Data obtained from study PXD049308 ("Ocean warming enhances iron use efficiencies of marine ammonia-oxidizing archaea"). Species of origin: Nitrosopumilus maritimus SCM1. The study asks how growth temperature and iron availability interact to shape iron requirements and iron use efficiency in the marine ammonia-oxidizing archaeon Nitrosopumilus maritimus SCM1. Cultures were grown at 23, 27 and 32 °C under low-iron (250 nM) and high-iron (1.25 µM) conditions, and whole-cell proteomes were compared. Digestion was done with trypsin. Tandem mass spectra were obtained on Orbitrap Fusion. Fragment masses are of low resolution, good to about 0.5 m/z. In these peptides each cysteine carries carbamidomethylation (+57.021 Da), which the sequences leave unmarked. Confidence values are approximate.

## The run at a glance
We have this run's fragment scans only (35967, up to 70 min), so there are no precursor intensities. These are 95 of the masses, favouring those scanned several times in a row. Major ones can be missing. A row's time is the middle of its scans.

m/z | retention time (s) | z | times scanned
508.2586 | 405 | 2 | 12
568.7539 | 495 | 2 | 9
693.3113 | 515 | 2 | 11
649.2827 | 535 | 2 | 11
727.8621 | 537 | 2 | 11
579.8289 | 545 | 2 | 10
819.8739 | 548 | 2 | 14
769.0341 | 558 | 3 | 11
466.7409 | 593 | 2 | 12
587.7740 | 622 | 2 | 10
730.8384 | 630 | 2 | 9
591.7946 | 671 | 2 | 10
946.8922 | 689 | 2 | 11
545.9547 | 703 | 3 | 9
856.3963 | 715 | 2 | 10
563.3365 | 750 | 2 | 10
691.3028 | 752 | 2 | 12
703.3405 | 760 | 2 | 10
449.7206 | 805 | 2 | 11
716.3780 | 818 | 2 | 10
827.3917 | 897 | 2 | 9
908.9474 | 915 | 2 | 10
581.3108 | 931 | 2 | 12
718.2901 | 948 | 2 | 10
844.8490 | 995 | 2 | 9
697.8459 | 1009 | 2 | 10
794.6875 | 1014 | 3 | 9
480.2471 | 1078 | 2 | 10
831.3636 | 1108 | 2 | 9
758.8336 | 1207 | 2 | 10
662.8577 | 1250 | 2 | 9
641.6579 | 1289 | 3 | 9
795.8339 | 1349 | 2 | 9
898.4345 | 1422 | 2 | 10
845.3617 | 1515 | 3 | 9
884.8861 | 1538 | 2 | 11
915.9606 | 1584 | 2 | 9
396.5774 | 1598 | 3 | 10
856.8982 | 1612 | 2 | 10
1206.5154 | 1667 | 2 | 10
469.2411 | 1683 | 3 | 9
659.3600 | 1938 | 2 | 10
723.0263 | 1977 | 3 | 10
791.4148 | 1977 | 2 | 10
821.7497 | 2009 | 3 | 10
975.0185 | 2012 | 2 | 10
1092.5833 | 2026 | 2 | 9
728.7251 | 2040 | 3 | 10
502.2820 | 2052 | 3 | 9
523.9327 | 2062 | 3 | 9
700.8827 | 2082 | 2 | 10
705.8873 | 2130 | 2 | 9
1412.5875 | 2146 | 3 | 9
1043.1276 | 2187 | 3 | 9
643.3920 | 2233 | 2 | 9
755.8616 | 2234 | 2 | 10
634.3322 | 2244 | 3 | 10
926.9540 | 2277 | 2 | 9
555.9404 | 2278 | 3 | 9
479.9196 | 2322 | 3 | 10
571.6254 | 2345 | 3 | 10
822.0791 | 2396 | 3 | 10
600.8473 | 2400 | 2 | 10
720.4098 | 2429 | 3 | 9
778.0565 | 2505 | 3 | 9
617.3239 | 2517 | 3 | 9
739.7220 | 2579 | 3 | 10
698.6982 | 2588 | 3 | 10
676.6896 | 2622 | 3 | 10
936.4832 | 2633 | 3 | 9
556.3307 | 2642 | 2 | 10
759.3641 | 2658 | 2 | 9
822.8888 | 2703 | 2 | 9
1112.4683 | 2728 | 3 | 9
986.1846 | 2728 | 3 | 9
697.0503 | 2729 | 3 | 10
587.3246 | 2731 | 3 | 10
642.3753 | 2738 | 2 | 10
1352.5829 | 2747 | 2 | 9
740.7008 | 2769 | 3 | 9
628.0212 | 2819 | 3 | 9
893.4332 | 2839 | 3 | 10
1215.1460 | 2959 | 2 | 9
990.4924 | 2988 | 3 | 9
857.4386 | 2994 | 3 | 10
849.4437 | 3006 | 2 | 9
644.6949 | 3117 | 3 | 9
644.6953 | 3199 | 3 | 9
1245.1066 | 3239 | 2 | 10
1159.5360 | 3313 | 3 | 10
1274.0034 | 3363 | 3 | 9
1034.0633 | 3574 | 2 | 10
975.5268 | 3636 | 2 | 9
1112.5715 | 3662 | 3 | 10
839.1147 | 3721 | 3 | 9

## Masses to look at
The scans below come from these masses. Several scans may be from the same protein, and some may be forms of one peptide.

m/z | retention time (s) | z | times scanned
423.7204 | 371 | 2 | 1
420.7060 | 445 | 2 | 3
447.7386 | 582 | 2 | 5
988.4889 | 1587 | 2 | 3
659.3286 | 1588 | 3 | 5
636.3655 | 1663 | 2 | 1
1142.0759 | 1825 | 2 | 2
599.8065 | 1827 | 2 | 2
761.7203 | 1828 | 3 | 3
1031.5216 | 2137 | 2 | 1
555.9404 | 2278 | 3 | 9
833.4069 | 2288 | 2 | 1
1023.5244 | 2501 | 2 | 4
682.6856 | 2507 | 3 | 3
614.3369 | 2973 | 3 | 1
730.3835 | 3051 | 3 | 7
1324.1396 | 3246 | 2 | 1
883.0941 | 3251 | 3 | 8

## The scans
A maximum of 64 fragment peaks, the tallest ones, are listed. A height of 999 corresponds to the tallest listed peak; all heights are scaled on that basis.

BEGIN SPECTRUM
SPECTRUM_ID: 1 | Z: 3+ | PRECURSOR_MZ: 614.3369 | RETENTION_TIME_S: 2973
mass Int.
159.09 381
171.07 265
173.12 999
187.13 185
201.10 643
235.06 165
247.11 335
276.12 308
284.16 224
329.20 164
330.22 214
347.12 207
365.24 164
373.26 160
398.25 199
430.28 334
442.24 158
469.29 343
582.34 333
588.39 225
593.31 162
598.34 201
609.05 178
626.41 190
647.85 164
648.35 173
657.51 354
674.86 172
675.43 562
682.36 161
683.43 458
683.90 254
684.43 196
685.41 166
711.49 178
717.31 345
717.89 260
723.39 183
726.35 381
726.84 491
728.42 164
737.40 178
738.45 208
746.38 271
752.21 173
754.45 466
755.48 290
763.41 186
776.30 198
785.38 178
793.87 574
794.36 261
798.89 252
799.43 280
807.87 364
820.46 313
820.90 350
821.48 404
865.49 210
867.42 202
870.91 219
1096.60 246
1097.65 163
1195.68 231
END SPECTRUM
Assigned peaks: [(284.16, "y2"), (398.25, "y3"), (469.29, "y4"), (582.34, "y5"), (683.43, "y6"), (754.45, "y7"), (867.42, "y8"), (1096.60, "y10"), (1195.68, "y11"), (598.34, "y11++"), (648.35, "y12++"), (820.90, "y15++"), (201.10, "b2"), (737.40, "y7-NH3"), (738.45, "y14-H2O++"), (330.22, "b3-H2O"), (728.42, "b7-NH3"), (173.12, "a2"), (755.48, "y7 iso1"), (1097.65, "y10 iso1")]
Rank 1: VTFQAVVDNLATIANHK
Confidence: 99%
From: Uncharacterized conserved protein UCP005026 (Nmar_0419, A9A5B6)

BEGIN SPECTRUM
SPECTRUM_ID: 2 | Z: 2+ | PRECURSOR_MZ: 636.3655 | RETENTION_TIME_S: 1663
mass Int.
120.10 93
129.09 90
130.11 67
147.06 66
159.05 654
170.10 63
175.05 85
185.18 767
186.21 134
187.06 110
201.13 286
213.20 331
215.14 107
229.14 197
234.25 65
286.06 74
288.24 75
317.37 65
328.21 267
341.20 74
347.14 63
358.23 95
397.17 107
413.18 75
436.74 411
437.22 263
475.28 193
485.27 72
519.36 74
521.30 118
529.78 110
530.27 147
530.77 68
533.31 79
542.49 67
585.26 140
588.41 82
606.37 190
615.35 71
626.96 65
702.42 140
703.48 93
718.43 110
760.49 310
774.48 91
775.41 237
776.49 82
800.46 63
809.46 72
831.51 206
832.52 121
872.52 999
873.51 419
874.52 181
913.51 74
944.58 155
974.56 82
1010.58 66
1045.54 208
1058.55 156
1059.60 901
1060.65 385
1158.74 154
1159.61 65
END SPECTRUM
Assigned peaks: [(147.06, "y1"), (234.25, "y2"), (347.14, "y3"), (475.28, "y4"), (588.41, "y5"), (702.42, "y6"), (831.51, "y7"), (944.58, "y8"), (1059.60, "y9"), (530.27, "y9++"), (1158.74, "y10"), (213.20, "b2"), (328.21, "b3"), (129.09, "y1-H2O"), (521.30, "y9-H2O++"), (185.18, "a2"), (413.18, "a4"), (1010.58, "a9"), (832.52, "y7 iso1"), (1060.65, "y9 iso1"), (1159.61, "y10 iso1")]
Rank 1: IVDIENIQISK
Confidence: 99%
From: Uncharacterized conserved protein UCP005026 (Nmar_0419, A9A5B6)

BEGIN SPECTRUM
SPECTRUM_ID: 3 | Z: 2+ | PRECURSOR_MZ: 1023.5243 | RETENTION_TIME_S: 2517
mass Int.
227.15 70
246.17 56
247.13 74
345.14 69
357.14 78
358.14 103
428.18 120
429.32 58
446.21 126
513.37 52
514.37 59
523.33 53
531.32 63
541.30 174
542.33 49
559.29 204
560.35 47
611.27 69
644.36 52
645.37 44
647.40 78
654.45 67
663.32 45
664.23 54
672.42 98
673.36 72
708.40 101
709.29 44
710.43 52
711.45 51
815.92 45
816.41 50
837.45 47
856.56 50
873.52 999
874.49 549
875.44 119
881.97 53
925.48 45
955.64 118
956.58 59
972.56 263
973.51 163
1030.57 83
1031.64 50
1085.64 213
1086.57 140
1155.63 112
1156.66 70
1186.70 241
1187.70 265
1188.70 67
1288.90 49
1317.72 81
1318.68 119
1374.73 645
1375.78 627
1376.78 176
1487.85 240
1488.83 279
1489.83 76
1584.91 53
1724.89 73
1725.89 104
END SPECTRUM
Assigned peaks: [(246.17, "y2"), (647.40, "y5"), (873.52, "y7"), (972.56, "y8"), (1085.64, "y9"), (1186.70, "y10"), (1317.72, "y11"), (1374.73, "y12"), (1487.85, "y13"), (446.21, "b5"), (559.29, "b6"), (672.42, "b7"), (856.56, "y7-NH3"), (428.18, "b5-H2O"), (541.30, "b6-H2O"), (654.45, "b7-H2O"), (1155.63, "b12-H2O"), (531.32, "a6"), (644.36, "a7"), (560.35, "b6 iso1"), (874.49, "y7 iso1"), (973.51, "y8 iso1"), (1086.57, "y9 iso1"), (1375.78, "y12 iso1"), (1488.83, "y13 iso1")]
Rank 1: TTGADIIGMTLVPECQLAR
Confidence: 99%
From: S-methyl-5'-thioadenosine phosphorylase (mtnP, A9A3N5)

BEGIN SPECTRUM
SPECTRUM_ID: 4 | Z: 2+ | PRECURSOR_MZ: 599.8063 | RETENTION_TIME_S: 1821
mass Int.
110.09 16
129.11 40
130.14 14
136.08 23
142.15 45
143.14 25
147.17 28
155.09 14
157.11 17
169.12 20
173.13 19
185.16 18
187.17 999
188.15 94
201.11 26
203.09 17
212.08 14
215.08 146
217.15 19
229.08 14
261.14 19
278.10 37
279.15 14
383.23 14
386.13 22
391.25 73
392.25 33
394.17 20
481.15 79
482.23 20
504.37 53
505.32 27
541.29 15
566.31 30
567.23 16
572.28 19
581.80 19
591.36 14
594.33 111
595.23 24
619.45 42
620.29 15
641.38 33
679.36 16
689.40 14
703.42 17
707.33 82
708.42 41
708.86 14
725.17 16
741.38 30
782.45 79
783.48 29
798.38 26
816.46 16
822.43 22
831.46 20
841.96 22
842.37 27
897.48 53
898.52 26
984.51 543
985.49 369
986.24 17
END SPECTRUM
Assigned peaks: [(147.17, "y1"), (278.10, "y2"), (391.25, "y3"), (504.37, "y4"), (619.45, "y5"), (782.45, "y6"), (897.48, "y7"), (984.51, "y8"), (215.08, "b2"), (129.11, "y1-H2O"), (187.17, "a2"), (136.08, "immonium Y"), (620.29, "y5 iso1"), (783.48, "y6 iso1"), (898.52, "y7 iso1"), (985.49, "y8 iso1")]
Rank 1: TISDYDILMK
Confidence: 99%
From: Alkyl hydroperoxide reductase/ Thiol specific antioxidant/ Mal allergen (Nmar_0275, A9A343)

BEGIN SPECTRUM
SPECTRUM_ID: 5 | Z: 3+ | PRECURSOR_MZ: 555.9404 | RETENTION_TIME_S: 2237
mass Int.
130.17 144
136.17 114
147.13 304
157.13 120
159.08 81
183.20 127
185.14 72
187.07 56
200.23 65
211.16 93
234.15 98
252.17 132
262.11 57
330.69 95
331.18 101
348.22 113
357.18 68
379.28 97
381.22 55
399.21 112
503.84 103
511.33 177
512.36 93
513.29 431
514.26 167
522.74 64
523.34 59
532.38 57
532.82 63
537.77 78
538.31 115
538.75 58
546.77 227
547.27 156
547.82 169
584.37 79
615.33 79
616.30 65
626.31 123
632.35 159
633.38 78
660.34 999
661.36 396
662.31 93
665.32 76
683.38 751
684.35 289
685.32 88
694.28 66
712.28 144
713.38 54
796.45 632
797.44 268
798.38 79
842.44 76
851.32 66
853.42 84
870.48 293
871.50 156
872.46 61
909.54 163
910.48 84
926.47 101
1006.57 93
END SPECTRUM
Assigned peaks: [(147.13, "y1"), (348.22, "y3"), (511.33, "y4"), (626.31, "y5"), (683.38, "y6"), (796.45, "y7"), (909.54, "y8"), (1006.57, "y9"), (503.84, "y9++"), (252.17, "b2"), (399.21, "b3"), (200.23, "b3++"), (513.29, "b4"), (660.34, "b5"), (330.69, "b5++"), (379.28, "b6++"), (870.48, "b7"), (130.17, "y1-NH3"), (665.32, "y6-H2O"), (381.22, "b3-H2O"), (853.42, "b7-NH3"), (632.35, "a5"), (234.15, "y2 or b2-H2O"), (136.17, "immonium Y"), (514.26, "b4 iso1"), (661.36, "b5 iso1"), (684.35, "y6 iso1"), (797.44, "y7 iso1"), (871.50, "b7 iso1"), (910.48, "y8 iso1")]
Rank 1: HNFNFPLLGDYNSK
Confidence: 99%
From: Alkyl hydroperoxide reductase/ Thiol specific antioxidant/ Mal allergen (Nmar_0275, A9A343)

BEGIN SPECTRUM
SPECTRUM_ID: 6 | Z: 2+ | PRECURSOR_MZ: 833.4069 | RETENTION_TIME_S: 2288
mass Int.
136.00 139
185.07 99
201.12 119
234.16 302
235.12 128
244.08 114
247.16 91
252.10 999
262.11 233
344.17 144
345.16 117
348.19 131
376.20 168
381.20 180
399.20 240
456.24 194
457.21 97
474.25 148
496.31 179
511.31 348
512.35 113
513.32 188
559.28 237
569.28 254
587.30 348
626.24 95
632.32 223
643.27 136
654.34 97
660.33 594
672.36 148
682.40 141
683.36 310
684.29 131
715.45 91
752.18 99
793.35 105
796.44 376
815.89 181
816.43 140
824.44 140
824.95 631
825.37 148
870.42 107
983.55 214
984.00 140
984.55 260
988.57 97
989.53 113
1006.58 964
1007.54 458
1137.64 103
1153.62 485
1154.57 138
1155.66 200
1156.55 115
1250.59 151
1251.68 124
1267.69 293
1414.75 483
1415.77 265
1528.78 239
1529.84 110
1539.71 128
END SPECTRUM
The same neutral mass as scan 5, in a different charge state. The peaks in common include that scan's b5, b7, y3, y4, y5, y6, y7 and y9.
Assigned peaks: [(234.16, "y2"), (348.19, "y3"), (511.31, "y4"), (626.24, "y5"), (683.36, "y6"), (796.44, "y7"), (1006.58, "y9"), (1153.62, "y10"), (1267.69, "y11"), (1414.75, "y12"), (1528.78, "y13"), (252.10, "b2"), (399.20, "b3"), (513.32, "b4"), (660.33, "b5"), (870.42, "b7"), (983.55, "b8"), (1155.66, "b10"), (988.57, "y9-H2O"), (989.53, "y9-NH3"), (381.20, "b3-H2O"), (496.31, "b4-NH3"), (643.27, "b5-NH3"), (1137.64, "b10-H2O"), (632.32, "a5"), (824.44, "precursor-H2O++"), (136.00, "immonium Y"), (512.35, "y4 iso1"), (684.29, "y6 iso1"), (1007.54, "y9 iso1"), (1154.57, "y10 iso1"), (1156.55, "b10 iso1"), (1415.77, "y12 iso1"), (1529.84, "y13 iso1")]
Rank 1: HNFNFPLLGDYNSK
Confidence: 99%
From: Alkyl hydroperoxide reductase/ Thiol specific antioxidant/ Mal allergen (Nmar_0275, A9A343)

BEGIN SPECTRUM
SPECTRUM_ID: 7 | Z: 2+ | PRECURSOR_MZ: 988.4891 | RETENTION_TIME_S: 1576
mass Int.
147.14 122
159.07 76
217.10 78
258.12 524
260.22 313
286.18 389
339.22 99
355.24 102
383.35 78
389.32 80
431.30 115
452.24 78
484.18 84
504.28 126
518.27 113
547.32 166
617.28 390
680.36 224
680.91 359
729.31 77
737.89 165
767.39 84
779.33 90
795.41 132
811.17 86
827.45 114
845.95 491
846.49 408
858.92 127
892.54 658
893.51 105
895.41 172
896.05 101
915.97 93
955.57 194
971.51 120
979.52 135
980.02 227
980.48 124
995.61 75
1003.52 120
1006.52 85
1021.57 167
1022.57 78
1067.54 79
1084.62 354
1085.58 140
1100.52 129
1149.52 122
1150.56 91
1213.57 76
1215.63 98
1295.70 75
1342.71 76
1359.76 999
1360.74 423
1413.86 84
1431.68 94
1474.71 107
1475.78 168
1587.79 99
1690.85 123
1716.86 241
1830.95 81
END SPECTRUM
Assigned peaks: [(147.14, "y1"), (260.22, "y2"), (389.32, "y3"), (518.27, "y4"), (795.41, "y6"), (892.54, "y7"), (1021.57, "y8"), (1149.52, "y9"), (1359.76, "y11"), (680.36, "y11++"), (1474.71, "y12"), (737.89, "y12++"), (1690.85, "y14"), (845.95, "y14++"), (895.41, "y15++"), (286.18, "b2"), (617.28, "b5"), (827.45, "b7"), (955.57, "b8"), (1084.62, "b9"), (1295.70, "b11"), (1587.79, "b13"), (1716.86, "b14"), (858.92, "b14++"), (1003.52, "y8-H2O"), (1342.71, "y11-NH3"), (355.24, "b3-H2O"), (484.18, "b4-H2O"), (1067.54, "b9-NH3"), (258.12, "a2"), (979.52, "precursor-H2O++"), (893.51, "y7 iso1"), (1022.57, "y8 iso1"), (1085.58, "b9 iso1"), (1150.56, "y9 iso1"), (1360.74, "y11 iso1")]
Rank 1: WVSEDPLKEPNYEEIK
Confidence: 99%
From: Alkyl hydroperoxide reductase/ Thiol specific antioxidant/ Mal allergen (Nmar_0275, A9A343)

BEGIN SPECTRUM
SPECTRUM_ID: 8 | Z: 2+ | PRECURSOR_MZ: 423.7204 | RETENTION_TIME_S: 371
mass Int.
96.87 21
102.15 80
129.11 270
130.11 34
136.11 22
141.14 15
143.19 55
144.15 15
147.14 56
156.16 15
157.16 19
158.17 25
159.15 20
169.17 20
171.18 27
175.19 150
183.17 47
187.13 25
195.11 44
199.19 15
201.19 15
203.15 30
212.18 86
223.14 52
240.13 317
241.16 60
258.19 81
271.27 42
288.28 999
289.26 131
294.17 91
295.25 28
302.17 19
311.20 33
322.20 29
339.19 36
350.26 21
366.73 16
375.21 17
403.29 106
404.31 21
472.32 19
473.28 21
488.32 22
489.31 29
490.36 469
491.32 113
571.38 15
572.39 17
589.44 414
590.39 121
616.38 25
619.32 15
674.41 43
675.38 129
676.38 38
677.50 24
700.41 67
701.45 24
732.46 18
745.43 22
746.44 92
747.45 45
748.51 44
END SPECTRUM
Assigned peaks: [(175.19, "y1"), (288.28, "y2"), (403.29, "y3"), (490.36, "y4"), (589.44, "y5"), (258.19, "b2"), (158.17, "y1-NH3"), (271.27, "y2-NH3"), (473.28, "y4-NH3"), (700.41, "y6-NH3"), (240.13, "b2-H2O"), (339.19, "b3-H2O"), (102.15, "a1"), (404.31, "y3 iso1"), (491.32, "y4 iso1"), (590.39, "y5 iso1"), (701.45, "y6-NH3 iso1")]
Rank 1: EQVSDIR
Confidence: 99%
From: Uncharacterized protein (Nmar_0046, A9A537)

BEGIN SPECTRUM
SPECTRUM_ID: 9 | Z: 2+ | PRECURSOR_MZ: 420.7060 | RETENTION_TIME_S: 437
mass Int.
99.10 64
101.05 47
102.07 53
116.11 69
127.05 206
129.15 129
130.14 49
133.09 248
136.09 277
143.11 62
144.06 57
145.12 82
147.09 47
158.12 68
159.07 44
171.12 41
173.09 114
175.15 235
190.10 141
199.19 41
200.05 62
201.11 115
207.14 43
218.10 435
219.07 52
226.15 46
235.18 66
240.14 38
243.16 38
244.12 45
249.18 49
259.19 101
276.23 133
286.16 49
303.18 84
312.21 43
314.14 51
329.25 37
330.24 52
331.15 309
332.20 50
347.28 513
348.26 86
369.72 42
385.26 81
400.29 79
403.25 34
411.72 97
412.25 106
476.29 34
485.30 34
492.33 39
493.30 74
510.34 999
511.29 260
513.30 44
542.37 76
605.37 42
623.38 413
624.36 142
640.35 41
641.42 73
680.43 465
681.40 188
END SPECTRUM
Assigned peaks: [(175.15, "y1"), (276.23, "y2"), (347.28, "y3"), (510.34, "y4"), (623.38, "y5"), (680.43, "y6"), (218.10, "b2"), (331.15, "b3"), (158.12, "y1-NH3"), (259.19, "y2-NH3"), (329.25, "y3-H2O"), (330.24, "y3-NH3"), (492.33, "y4-H2O"), (493.30, "y4-NH3"), (605.37, "y5-H2O"), (200.05, "b2-H2O"), (201.11, "b2-NH3"), (476.29, "b4-H2O"), (133.09, "a1"), (190.10, "a2"), (303.18, "a3"), (411.72, "precursor-H2O++"), (136.09, "immonium Y"), (511.29, "y4 iso1"), (624.36, "y5 iso1"), (681.40, "y6 iso1")]
Rank 1: CGLYATR
Confidence: 99%
From: Uncharacterized protein (Nmar_0046, A9A537)

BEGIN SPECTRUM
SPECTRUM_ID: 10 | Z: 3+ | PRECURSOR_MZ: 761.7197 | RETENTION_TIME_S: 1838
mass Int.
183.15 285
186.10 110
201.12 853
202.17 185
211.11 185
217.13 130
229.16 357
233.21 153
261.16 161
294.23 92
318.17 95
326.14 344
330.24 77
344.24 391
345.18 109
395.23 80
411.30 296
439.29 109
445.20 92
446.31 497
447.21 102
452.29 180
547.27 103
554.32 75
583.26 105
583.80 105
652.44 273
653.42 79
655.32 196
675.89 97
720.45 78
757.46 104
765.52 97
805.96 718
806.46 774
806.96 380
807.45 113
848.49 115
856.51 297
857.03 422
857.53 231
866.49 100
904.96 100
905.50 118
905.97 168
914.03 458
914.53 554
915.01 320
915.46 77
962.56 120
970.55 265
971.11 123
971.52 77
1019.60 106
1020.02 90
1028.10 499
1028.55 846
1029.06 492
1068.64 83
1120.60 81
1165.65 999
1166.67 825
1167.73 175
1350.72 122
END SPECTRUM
Assigned peaks: [(294.23, "y2"), (395.23, "y3"), (452.29, "y4"), (652.44, "y6"), (765.52, "y7"), (866.49, "y8"), (1068.64, "y10"), (1165.65, "y11"), (583.26, "y11++"), (1350.72, "y13"), (675.89, "y13++"), (757.46, "y14++"), (805.96, "y15++"), (856.51, "y16++"), (914.03, "y17++"), (970.55, "y18++"), (1028.10, "y19++"), (229.16, "b2"), (344.24, "b3"), (848.49, "y8-H2O"), (904.96, "y17-H2O++"), (211.11, "b2-H2O"), (326.14, "b3-H2O"), (439.29, "b4-H2O"), (554.32, "b5-H2O"), (655.32, "b6-H2O"), (201.12, "a2"), (653.42, "y6 iso1"), (1166.67, "y11 iso1")]
Rank 1: EVDIDTPYGKPSDTITVGTFK
Confidence: 99%
From: S-methyl-5'-thioadenosine phosphorylase (mtnP, A9A3N5)

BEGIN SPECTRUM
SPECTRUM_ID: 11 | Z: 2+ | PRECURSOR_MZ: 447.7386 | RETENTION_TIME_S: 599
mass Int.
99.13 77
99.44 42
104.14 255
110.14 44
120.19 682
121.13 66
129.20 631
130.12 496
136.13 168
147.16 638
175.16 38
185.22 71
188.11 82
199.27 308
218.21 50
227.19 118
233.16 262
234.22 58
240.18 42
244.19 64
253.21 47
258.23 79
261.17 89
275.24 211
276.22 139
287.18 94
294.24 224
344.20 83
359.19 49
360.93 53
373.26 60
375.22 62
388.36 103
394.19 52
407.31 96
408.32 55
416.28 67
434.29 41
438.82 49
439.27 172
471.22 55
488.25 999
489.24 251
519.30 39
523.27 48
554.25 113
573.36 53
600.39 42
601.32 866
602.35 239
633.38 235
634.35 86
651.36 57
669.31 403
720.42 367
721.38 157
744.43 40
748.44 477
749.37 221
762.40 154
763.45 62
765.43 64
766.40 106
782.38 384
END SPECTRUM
Assigned peaks: [(147.16, "y1"), (294.24, "y2"), (407.31, "y3"), (651.36, "y5"), (244.19, "b2"), (373.26, "b3"), (488.25, "b4"), (601.32, "b5"), (748.44, "b6"), (129.20, "y1-H2O"), (633.38, "y5-H2O"), (227.19, "b2-NH3"), (471.22, "b4-NH3"), (573.36, "a5"), (438.82, "precursor-H2O++"), (120.19, "immonium F"), (489.24, "b4 iso1"), (602.35, "b5 iso1"), (749.37, "b6 iso1")]
Rank 1: SREDLFK
Confidence: 99%
From: Uncharacterized protein (Nmar_0046, A9A537)

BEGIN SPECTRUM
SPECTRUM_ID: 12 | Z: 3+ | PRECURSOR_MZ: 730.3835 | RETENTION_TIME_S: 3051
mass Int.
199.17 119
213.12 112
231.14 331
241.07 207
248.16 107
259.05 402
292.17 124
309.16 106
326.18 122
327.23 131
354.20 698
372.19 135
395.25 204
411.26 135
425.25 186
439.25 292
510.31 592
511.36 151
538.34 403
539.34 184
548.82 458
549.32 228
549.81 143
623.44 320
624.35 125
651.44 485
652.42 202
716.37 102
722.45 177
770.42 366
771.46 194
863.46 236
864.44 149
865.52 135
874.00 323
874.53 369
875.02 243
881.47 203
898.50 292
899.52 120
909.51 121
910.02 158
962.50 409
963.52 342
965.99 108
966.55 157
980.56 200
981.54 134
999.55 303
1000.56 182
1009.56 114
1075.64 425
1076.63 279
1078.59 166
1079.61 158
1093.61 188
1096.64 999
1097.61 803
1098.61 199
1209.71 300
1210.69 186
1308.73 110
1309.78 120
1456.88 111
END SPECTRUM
Assigned peaks: [(248.16, "y2"), (395.25, "y3"), (510.31, "y4"), (623.44, "y5"), (770.42, "y6"), (898.50, "y7"), (999.55, "y8"), (1096.64, "y9"), (548.82, "y9++"), (1209.71, "y10"), (1308.73, "y11"), (874.00, "y15++"), (909.51, "y16++"), (965.99, "y17++"), (259.05, "b2"), (372.19, "b3"), (881.47, "b8"), (980.56, "b9"), (1093.61, "b10"), (1078.59, "y9-H2O"), (241.07, "b2-H2O"), (354.20, "b3-H2O"), (425.25, "b4-H2O"), (716.37, "b7-H2O"), (863.46, "b8-H2O"), (1075.64, "b10-H2O"), (538.34, "b10-H2O++"), (231.14, "a2"), (962.50, "b17-H2O++ or b9-H2O"), (511.36, "y4 iso1"), (624.35, "y5 iso1"), (771.46, "y6 iso1"), (864.44, "b8-H2O iso1"), (899.52, "y7 iso1"), (1000.56, "y8 iso1"), (1076.63, "b10-H2O iso1"), (1097.61, "y9 iso1"), (1210.69, "y10 iso1")]
Rank 1: EELAPGHFVLPTQFLDFTK
Confidence: 99%
From: S-methyl-5'-thioadenosine phosphorylase (mtnP, A9A3N5)

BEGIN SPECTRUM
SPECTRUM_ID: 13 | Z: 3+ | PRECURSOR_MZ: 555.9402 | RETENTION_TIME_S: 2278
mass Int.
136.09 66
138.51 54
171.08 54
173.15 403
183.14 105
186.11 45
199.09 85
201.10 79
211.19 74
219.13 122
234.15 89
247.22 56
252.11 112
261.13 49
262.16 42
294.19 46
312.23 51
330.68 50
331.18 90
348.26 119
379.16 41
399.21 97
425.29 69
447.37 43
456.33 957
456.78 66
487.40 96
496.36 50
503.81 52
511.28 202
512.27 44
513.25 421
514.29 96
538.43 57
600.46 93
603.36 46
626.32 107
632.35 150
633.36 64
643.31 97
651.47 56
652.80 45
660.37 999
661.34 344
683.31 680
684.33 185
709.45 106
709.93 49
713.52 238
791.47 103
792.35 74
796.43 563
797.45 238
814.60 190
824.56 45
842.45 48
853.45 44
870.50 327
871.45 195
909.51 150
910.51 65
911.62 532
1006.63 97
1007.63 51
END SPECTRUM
Same neutral mass as scan 6, at another charge and at about the same time. Shared peaks include scan 6's b7, y2, y3, y4, y5, y6, y7 and y9.
Assigned peaks: [(234.15, "y2"), (348.26, "y3"), (511.28, "y4"), (626.32, "y5"), (683.31, "y6"), (796.43, "y7"), (909.51, "y8"), (1006.63, "y9"), (503.81, "y9++"), (252.11, "b2"), (399.21, "b3"), (513.25, "b4"), (660.37, "b5"), (330.68, "b5++"), (870.50, "b7"), (643.31, "b5-NH3"), (853.45, "b7-NH3"), (632.35, "a5"), (136.09, "immonium Y"), (512.27, "y4 iso1"), (514.29, "b4 iso1"), (661.34, "b5 iso1"), (684.33, "y6 iso1"), (797.45, "y7 iso1"), (871.45, "b7 iso1"), (910.51, "y8 iso1"), (1007.63, "y9 iso1")]
Rank 1: HNFNFPLLGDYNSK
Confidence: 99%
From: Alkyl hydroperoxide reductase/ Thiol specific antioxidant/ Mal allergen (Nmar_0275, A9A343)

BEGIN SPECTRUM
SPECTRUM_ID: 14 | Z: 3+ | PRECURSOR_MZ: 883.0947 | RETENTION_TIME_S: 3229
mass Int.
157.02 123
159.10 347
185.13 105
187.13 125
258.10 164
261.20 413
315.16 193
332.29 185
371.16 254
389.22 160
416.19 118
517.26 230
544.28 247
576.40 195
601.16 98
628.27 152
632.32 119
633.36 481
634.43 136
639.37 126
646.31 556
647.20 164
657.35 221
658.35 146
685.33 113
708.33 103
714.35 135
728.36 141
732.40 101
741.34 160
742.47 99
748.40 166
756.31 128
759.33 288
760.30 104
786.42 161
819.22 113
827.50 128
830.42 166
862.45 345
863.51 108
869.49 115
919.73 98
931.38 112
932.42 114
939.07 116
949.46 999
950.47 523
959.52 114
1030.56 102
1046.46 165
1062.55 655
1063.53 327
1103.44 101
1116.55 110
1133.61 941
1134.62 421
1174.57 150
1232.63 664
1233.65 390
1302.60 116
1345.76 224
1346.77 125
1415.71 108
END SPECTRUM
Assigned peaks: [(261.20, "y2"), (332.29, "y3"), (576.40, "y5"), (633.36, "y6"), (748.40, "y7"), (862.45, "y8"), (949.46, "y9"), (1062.55, "y10"), (1133.61, "y11"), (1232.63, "y12"), (1345.76, "y13"), (389.22, "b3"), (517.26, "b4"), (646.31, "b5"), (759.33, "b6"), (830.42, "b7"), (1046.46, "b9"), (1103.44, "b10"), (1174.57, "b11"), (1302.60, "b12"), (1415.71, "b13"), (708.33, "b13++"), (315.16, "y3-NH3"), (932.42, "y9-NH3"), (1116.55, "y11-NH3"), (185.13, "b2-H2O"), (371.16, "b3-H2O"), (628.27, "b5-H2O"), (741.34, "b6-H2O"), (159.10, "immonium W"), (634.43, "y6 iso1"), (647.20, "b5 iso1"), (742.47, "b6-H2O iso1"), (760.30, "b6 iso1"), (863.51, "y8 iso1"), (1063.53, "y10 iso1"), (1134.62, "y11 iso1"), (1233.65, "y12 iso1"), (1346.77, "y13 iso1")]
Rank 1: DSWQEIADTGAQIVAISNDGPFANK
Confidence: 99%
From: Alkyl hydroperoxide reductase/ Thiol specific antioxidant/ Mal allergen (Nmar_0275, A9A343)

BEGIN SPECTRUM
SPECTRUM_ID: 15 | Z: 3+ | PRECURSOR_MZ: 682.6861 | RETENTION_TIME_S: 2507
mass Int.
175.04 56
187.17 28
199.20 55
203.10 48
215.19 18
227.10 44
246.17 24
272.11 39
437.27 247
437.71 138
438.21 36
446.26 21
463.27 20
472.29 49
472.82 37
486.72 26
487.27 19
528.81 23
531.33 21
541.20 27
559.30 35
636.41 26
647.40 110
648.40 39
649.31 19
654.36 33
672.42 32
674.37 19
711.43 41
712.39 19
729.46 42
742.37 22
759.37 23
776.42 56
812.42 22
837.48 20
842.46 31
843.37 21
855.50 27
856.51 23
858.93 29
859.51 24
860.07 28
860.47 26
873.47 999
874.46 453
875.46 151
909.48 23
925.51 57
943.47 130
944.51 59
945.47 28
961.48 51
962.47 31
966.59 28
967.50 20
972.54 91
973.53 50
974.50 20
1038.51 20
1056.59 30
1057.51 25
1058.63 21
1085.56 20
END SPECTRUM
The same neutral mass as scan 3, at another charge and at about the same time. Shared peaks include scan 3's b5, b6, b7, y2, y5, y7, y8 and y9.
Assigned peaks: [(246.17, "y2"), (647.40, "y5"), (776.42, "y6"), (873.47, "y7"), (437.27, "y7++"), (972.54, "y8"), (1085.56, "y9"), (203.10, "b2"), (446.26, "b5"), (559.30, "b6"), (672.42, "b7"), (729.46, "b8"), (860.47, "b9"), (961.48, "b10"), (759.37, "y6-NH3"), (855.50, "y7-H2O"), (654.36, "b7-H2O"), (711.43, "b8-H2O"), (842.46, "b9-H2O"), (943.47, "b10-H2O"), (1056.59, "b11-H2O"), (531.33, "a6"), (648.40, "y5 iso1"), (712.39, "b8-H2O iso1"), (843.37, "b9-H2O iso1"), (874.46, "y7 iso1"), (944.51, "b10-H2O iso1"), (962.47, "b10 iso1"), (973.53, "y8 iso1"), (1057.51, "b11-H2O iso1")]
Rank 1: TTGADIIGMTLVPECQLAR
Confidence: 99%
From: S-methyl-5'-thioadenosine phosphorylase (mtnP, A9A3N5)

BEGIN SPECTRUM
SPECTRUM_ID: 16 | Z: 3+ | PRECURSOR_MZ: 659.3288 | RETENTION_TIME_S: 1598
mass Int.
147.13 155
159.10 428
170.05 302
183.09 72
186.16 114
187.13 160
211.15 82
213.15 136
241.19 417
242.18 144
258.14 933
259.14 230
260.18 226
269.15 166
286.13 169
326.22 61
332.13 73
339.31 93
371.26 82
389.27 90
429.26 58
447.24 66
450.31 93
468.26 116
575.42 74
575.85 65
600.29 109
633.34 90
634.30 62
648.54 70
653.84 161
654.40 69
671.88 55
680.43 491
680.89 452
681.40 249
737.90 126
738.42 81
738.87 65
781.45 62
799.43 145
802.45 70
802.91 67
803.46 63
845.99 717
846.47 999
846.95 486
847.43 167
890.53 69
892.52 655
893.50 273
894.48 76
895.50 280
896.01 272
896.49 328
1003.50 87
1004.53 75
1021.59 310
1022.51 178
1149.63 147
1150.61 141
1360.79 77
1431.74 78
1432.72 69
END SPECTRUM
Same neutral mass as scan 7, in a different charge state and at about the same time. Shared peaks include that scan's y3, y7, y8, y9, y11++, y12++, y14++ and y15++.
Assigned peaks: [(147.13, "y1"), (260.18, "y2"), (389.27, "y3"), (681.40, "y5"), (892.52, "y7"), (1021.59, "y8"), (1149.63, "y9"), (575.42, "y9++"), (680.43, "y11++"), (737.90, "y12++"), (802.45, "y13++"), (845.99, "y14++"), (895.50, "y15++"), (286.13, "b2"), (187.13, "b3++"), (648.54, "b11++"), (371.26, "y3-H2O"), (1003.50, "y8-H2O"), (269.15, "b2-NH3"), (258.14, "a2"), (799.43, "a7"), (159.10, "immonium W"), (893.50, "y7 iso1"), (1022.51, "y8 iso1")]
Rank 1: WVSEDPLKEPNYEEIK
Confidence: 99%
From: Alkyl hydroperoxide reductase/ Thiol specific antioxidant/ Mal allergen (Nmar_0275, A9A343)

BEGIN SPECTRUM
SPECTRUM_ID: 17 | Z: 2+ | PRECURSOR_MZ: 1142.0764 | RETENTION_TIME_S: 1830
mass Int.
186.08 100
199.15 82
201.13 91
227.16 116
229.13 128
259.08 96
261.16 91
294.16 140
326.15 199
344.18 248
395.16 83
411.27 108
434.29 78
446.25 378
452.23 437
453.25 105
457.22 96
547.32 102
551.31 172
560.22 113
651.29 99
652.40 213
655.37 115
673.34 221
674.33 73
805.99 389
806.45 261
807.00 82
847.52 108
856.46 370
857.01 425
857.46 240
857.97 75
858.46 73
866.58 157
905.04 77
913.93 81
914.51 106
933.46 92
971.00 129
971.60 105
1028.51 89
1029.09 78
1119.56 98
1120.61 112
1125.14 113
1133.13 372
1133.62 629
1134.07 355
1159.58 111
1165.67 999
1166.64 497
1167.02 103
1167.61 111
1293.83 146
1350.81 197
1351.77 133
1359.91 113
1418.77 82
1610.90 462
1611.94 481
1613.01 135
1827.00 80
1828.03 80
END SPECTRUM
Same neutral mass as scan 10, at another charge and at about the same time. Recurring here: scan 10's y8, y11, y13, y15++, y16++, y17++, y18++ and y19++.
Assigned peaks: [(294.16, "y2"), (395.16, "y3"), (452.23, "y4"), (551.31, "y5"), (652.40, "y6"), (866.58, "y8"), (1165.67, "y11"), (1293.83, "y12"), (1350.81, "y13"), (1610.90, "y15"), (805.99, "y15++"), (856.46, "y16++"), (1827.00, "y17"), (913.93, "y17++"), (971.00, "y18++"), (1028.51, "y19++"), (229.13, "b2"), (344.18, "b3"), (457.22, "b4"), (673.34, "b6"), (933.46, "b8"), (434.29, "y4-H2O"), (847.52, "y16-H2O++"), (905.04, "y17-H2O++"), (326.15, "b3-H2O"), (655.37, "b6-H2O"), (201.13, "a2"), (1133.13, "precursor-H2O++"), (453.25, "y4 iso1"), (674.33, "b6 iso1"), (1166.64, "y11 iso1"), (1351.77, "y13 iso1"), (1611.94, "y15 iso1"), (1828.03, "y17 iso1")]
Rank 1: EVDIDTPYGKPSDTITVGTFK
Confidence: 99%
From: S-methyl-5'-thioadenosine phosphorylase (mtnP, A9A3N5)

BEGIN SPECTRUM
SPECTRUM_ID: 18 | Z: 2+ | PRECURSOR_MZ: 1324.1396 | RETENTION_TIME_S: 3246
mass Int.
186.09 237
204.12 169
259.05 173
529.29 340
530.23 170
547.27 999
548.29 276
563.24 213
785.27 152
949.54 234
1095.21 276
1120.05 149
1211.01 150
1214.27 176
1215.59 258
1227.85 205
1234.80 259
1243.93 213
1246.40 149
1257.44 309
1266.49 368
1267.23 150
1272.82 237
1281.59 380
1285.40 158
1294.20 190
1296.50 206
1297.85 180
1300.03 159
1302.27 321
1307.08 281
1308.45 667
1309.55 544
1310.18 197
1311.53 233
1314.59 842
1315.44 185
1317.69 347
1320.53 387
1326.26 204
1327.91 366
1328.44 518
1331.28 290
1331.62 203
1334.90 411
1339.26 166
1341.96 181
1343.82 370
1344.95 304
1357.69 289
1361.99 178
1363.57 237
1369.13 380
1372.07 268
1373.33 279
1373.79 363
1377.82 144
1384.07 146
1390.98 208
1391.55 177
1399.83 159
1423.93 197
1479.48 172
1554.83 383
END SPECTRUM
Assigned peaks: [(949.54, "y9"), (1266.49, "y24++"), (1215.59, "y12-NH3"), (1285.40, "b12-NH3")]
Rank 1: DSWQEIADTGAQIVAISNDGPFANK
Confidence: 60%
Alternatives: something unlisted 40%
From: Alkyl hydroperoxide reductase/ Thiol specific antioxidant/ Mal allergen (Nmar_0275, A9A343), if the peptide is right

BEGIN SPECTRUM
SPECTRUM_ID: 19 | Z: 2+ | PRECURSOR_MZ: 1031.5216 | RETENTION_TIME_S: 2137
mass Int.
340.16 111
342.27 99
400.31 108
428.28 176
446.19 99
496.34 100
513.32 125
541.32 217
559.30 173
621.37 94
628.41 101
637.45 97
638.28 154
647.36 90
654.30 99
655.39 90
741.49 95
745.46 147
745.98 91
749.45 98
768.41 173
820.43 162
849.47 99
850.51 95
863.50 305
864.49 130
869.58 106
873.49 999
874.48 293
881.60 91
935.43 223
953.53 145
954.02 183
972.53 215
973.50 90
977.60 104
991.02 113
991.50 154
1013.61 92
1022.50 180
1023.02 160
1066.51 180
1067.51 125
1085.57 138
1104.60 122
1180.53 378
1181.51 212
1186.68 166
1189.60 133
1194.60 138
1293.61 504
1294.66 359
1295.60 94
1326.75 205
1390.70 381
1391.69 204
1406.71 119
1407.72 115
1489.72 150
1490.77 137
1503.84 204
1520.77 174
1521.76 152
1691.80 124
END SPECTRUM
Relative to scan 15, the neutral mass is about 15.99 Da heavier. Shared peaks include that scan's b5, b6, y5, y7, y8 and y9. Moved by the same mass: scan 15's b10 to 977.60.
Assigned peaks: [(647.36, "y5"), (873.49, "y7"), (972.53, "y8"), (1085.57, "y9"), (1186.68, "y10"), (1390.70, "y12"), (1503.84, "y13"), (446.19, "b5"), (559.30, "b6"), (977.60, "b10"), (1189.60, "b12"), (342.27, "y3-NH3"), (428.28, "b5-H2O"), (541.32, "b6-H2O"), (654.30, "b7-H2O"), (1022.50, "precursor-H2O++"), (874.48, "y7 iso1"), (973.50, "y8 iso1"), (1391.69, "y12 iso1")]
Rank 1: TTGADIIGM[+15.9949]TLVPECQLAR
Confidence: 90%
From: S-methyl-5'-thioadenosine phosphorylase (mtnP, A9A3N5)

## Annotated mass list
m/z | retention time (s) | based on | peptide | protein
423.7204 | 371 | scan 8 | EQVSDIR | Uncharacterized protein (A9A537)
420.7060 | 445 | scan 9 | CGLYATR | Uncharacterized protein (A9A537)
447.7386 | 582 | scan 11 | SREDLFK | Uncharacterized protein (A9A537)
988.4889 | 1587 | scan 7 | WVSEDPLKEPNYEEIK | Alkyl hydroperoxide reductase/ Thiol specific antioxidant/ Mal allergen (A9A343)
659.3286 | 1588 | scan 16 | WVSEDPLKEPNYEEIK | Alkyl hydroperoxide reductase/ Thiol specific antioxidant/ Mal allergen (A9A343)
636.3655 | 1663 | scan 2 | IVDIENIQISK | Uncharacterized conserved protein UCP005026 (A9A5B6)
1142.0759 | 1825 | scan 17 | EVDIDTPYGKPSDTITVGTFK | mtnP
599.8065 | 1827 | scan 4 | TISDYDILMK | Alkyl hydroperoxide reductase/ Thiol specific antioxidant/ Mal allergen (A9A343)
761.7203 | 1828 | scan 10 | EVDIDTPYGKPSDTITVGTFK | mtnP
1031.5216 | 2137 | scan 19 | TTGADIIGM[+15.9949]TLVPECQLAR | mtnP
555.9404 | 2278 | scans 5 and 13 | HNFNFPLLGDYNSK | Alkyl hydroperoxide reductase/ Thiol specific antioxidant/ Mal allergen (A9A343)
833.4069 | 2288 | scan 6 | HNFNFPLLGDYNSK | Alkyl hydroperoxide reductase/ Thiol specific antioxidant/ Mal allergen (A9A343)
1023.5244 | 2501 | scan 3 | TTGADIIGMTLVPECQLAR | mtnP
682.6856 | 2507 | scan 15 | TTGADIIGMTLVPECQLAR | mtnP
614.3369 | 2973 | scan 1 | VTFQAVVDNLATIANHK | Uncharacterized conserved protein UCP005026 (A9A5B6)
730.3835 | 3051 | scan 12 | EELAPGHFVLPTQFLDFTK | mtnP
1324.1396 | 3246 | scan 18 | DSWQEIADTGAQIVAISNDGPFANK (uncertain) | Alkyl hydroperoxide reductase/ Thiol specific antioxidant/ Mal allergen (A9A343), if the peptide is right
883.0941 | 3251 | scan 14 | DSWQEIADTGAQIVAISNDGPFANK | Alkyl hydroperoxide reductase/ Thiol specific antioxidant/ Mal allergen (A9A343)

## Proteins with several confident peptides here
- Scans 1 and 2: 2 peptides of Uncharacterized conserved protein UCP005026 (Nmar_0419, A9A5B6). These scans cover residues 54-64 and 193-209 of its 259 residues.
- Scans 3, 10, 12, 15, 17 and 19: 3 peptides of S-methyl-5'-thioadenosine phosphorylase (mtnP, A9A3N5). These scans cover residues 26-46, 95-113 and 178-196 of its 263 residues.
- Scans 4, 5, 6, 7, 13, 14 and 16: 4 peptides of Alkyl hydroperoxide reductase/ Thiol specific antioxidant/ Mal allergen (Nmar_0275, A9A343). These scans cover residues 54-78, 84-107 and 135-150 of its 154 residues. Scan 18 may belong here too.
- Scans 8, 9 and 11: 3 peptides of Uncharacterized protein (Nmar_0046, A9A537). These scans cover residues 29-35 and 59-72 of its 103 residues.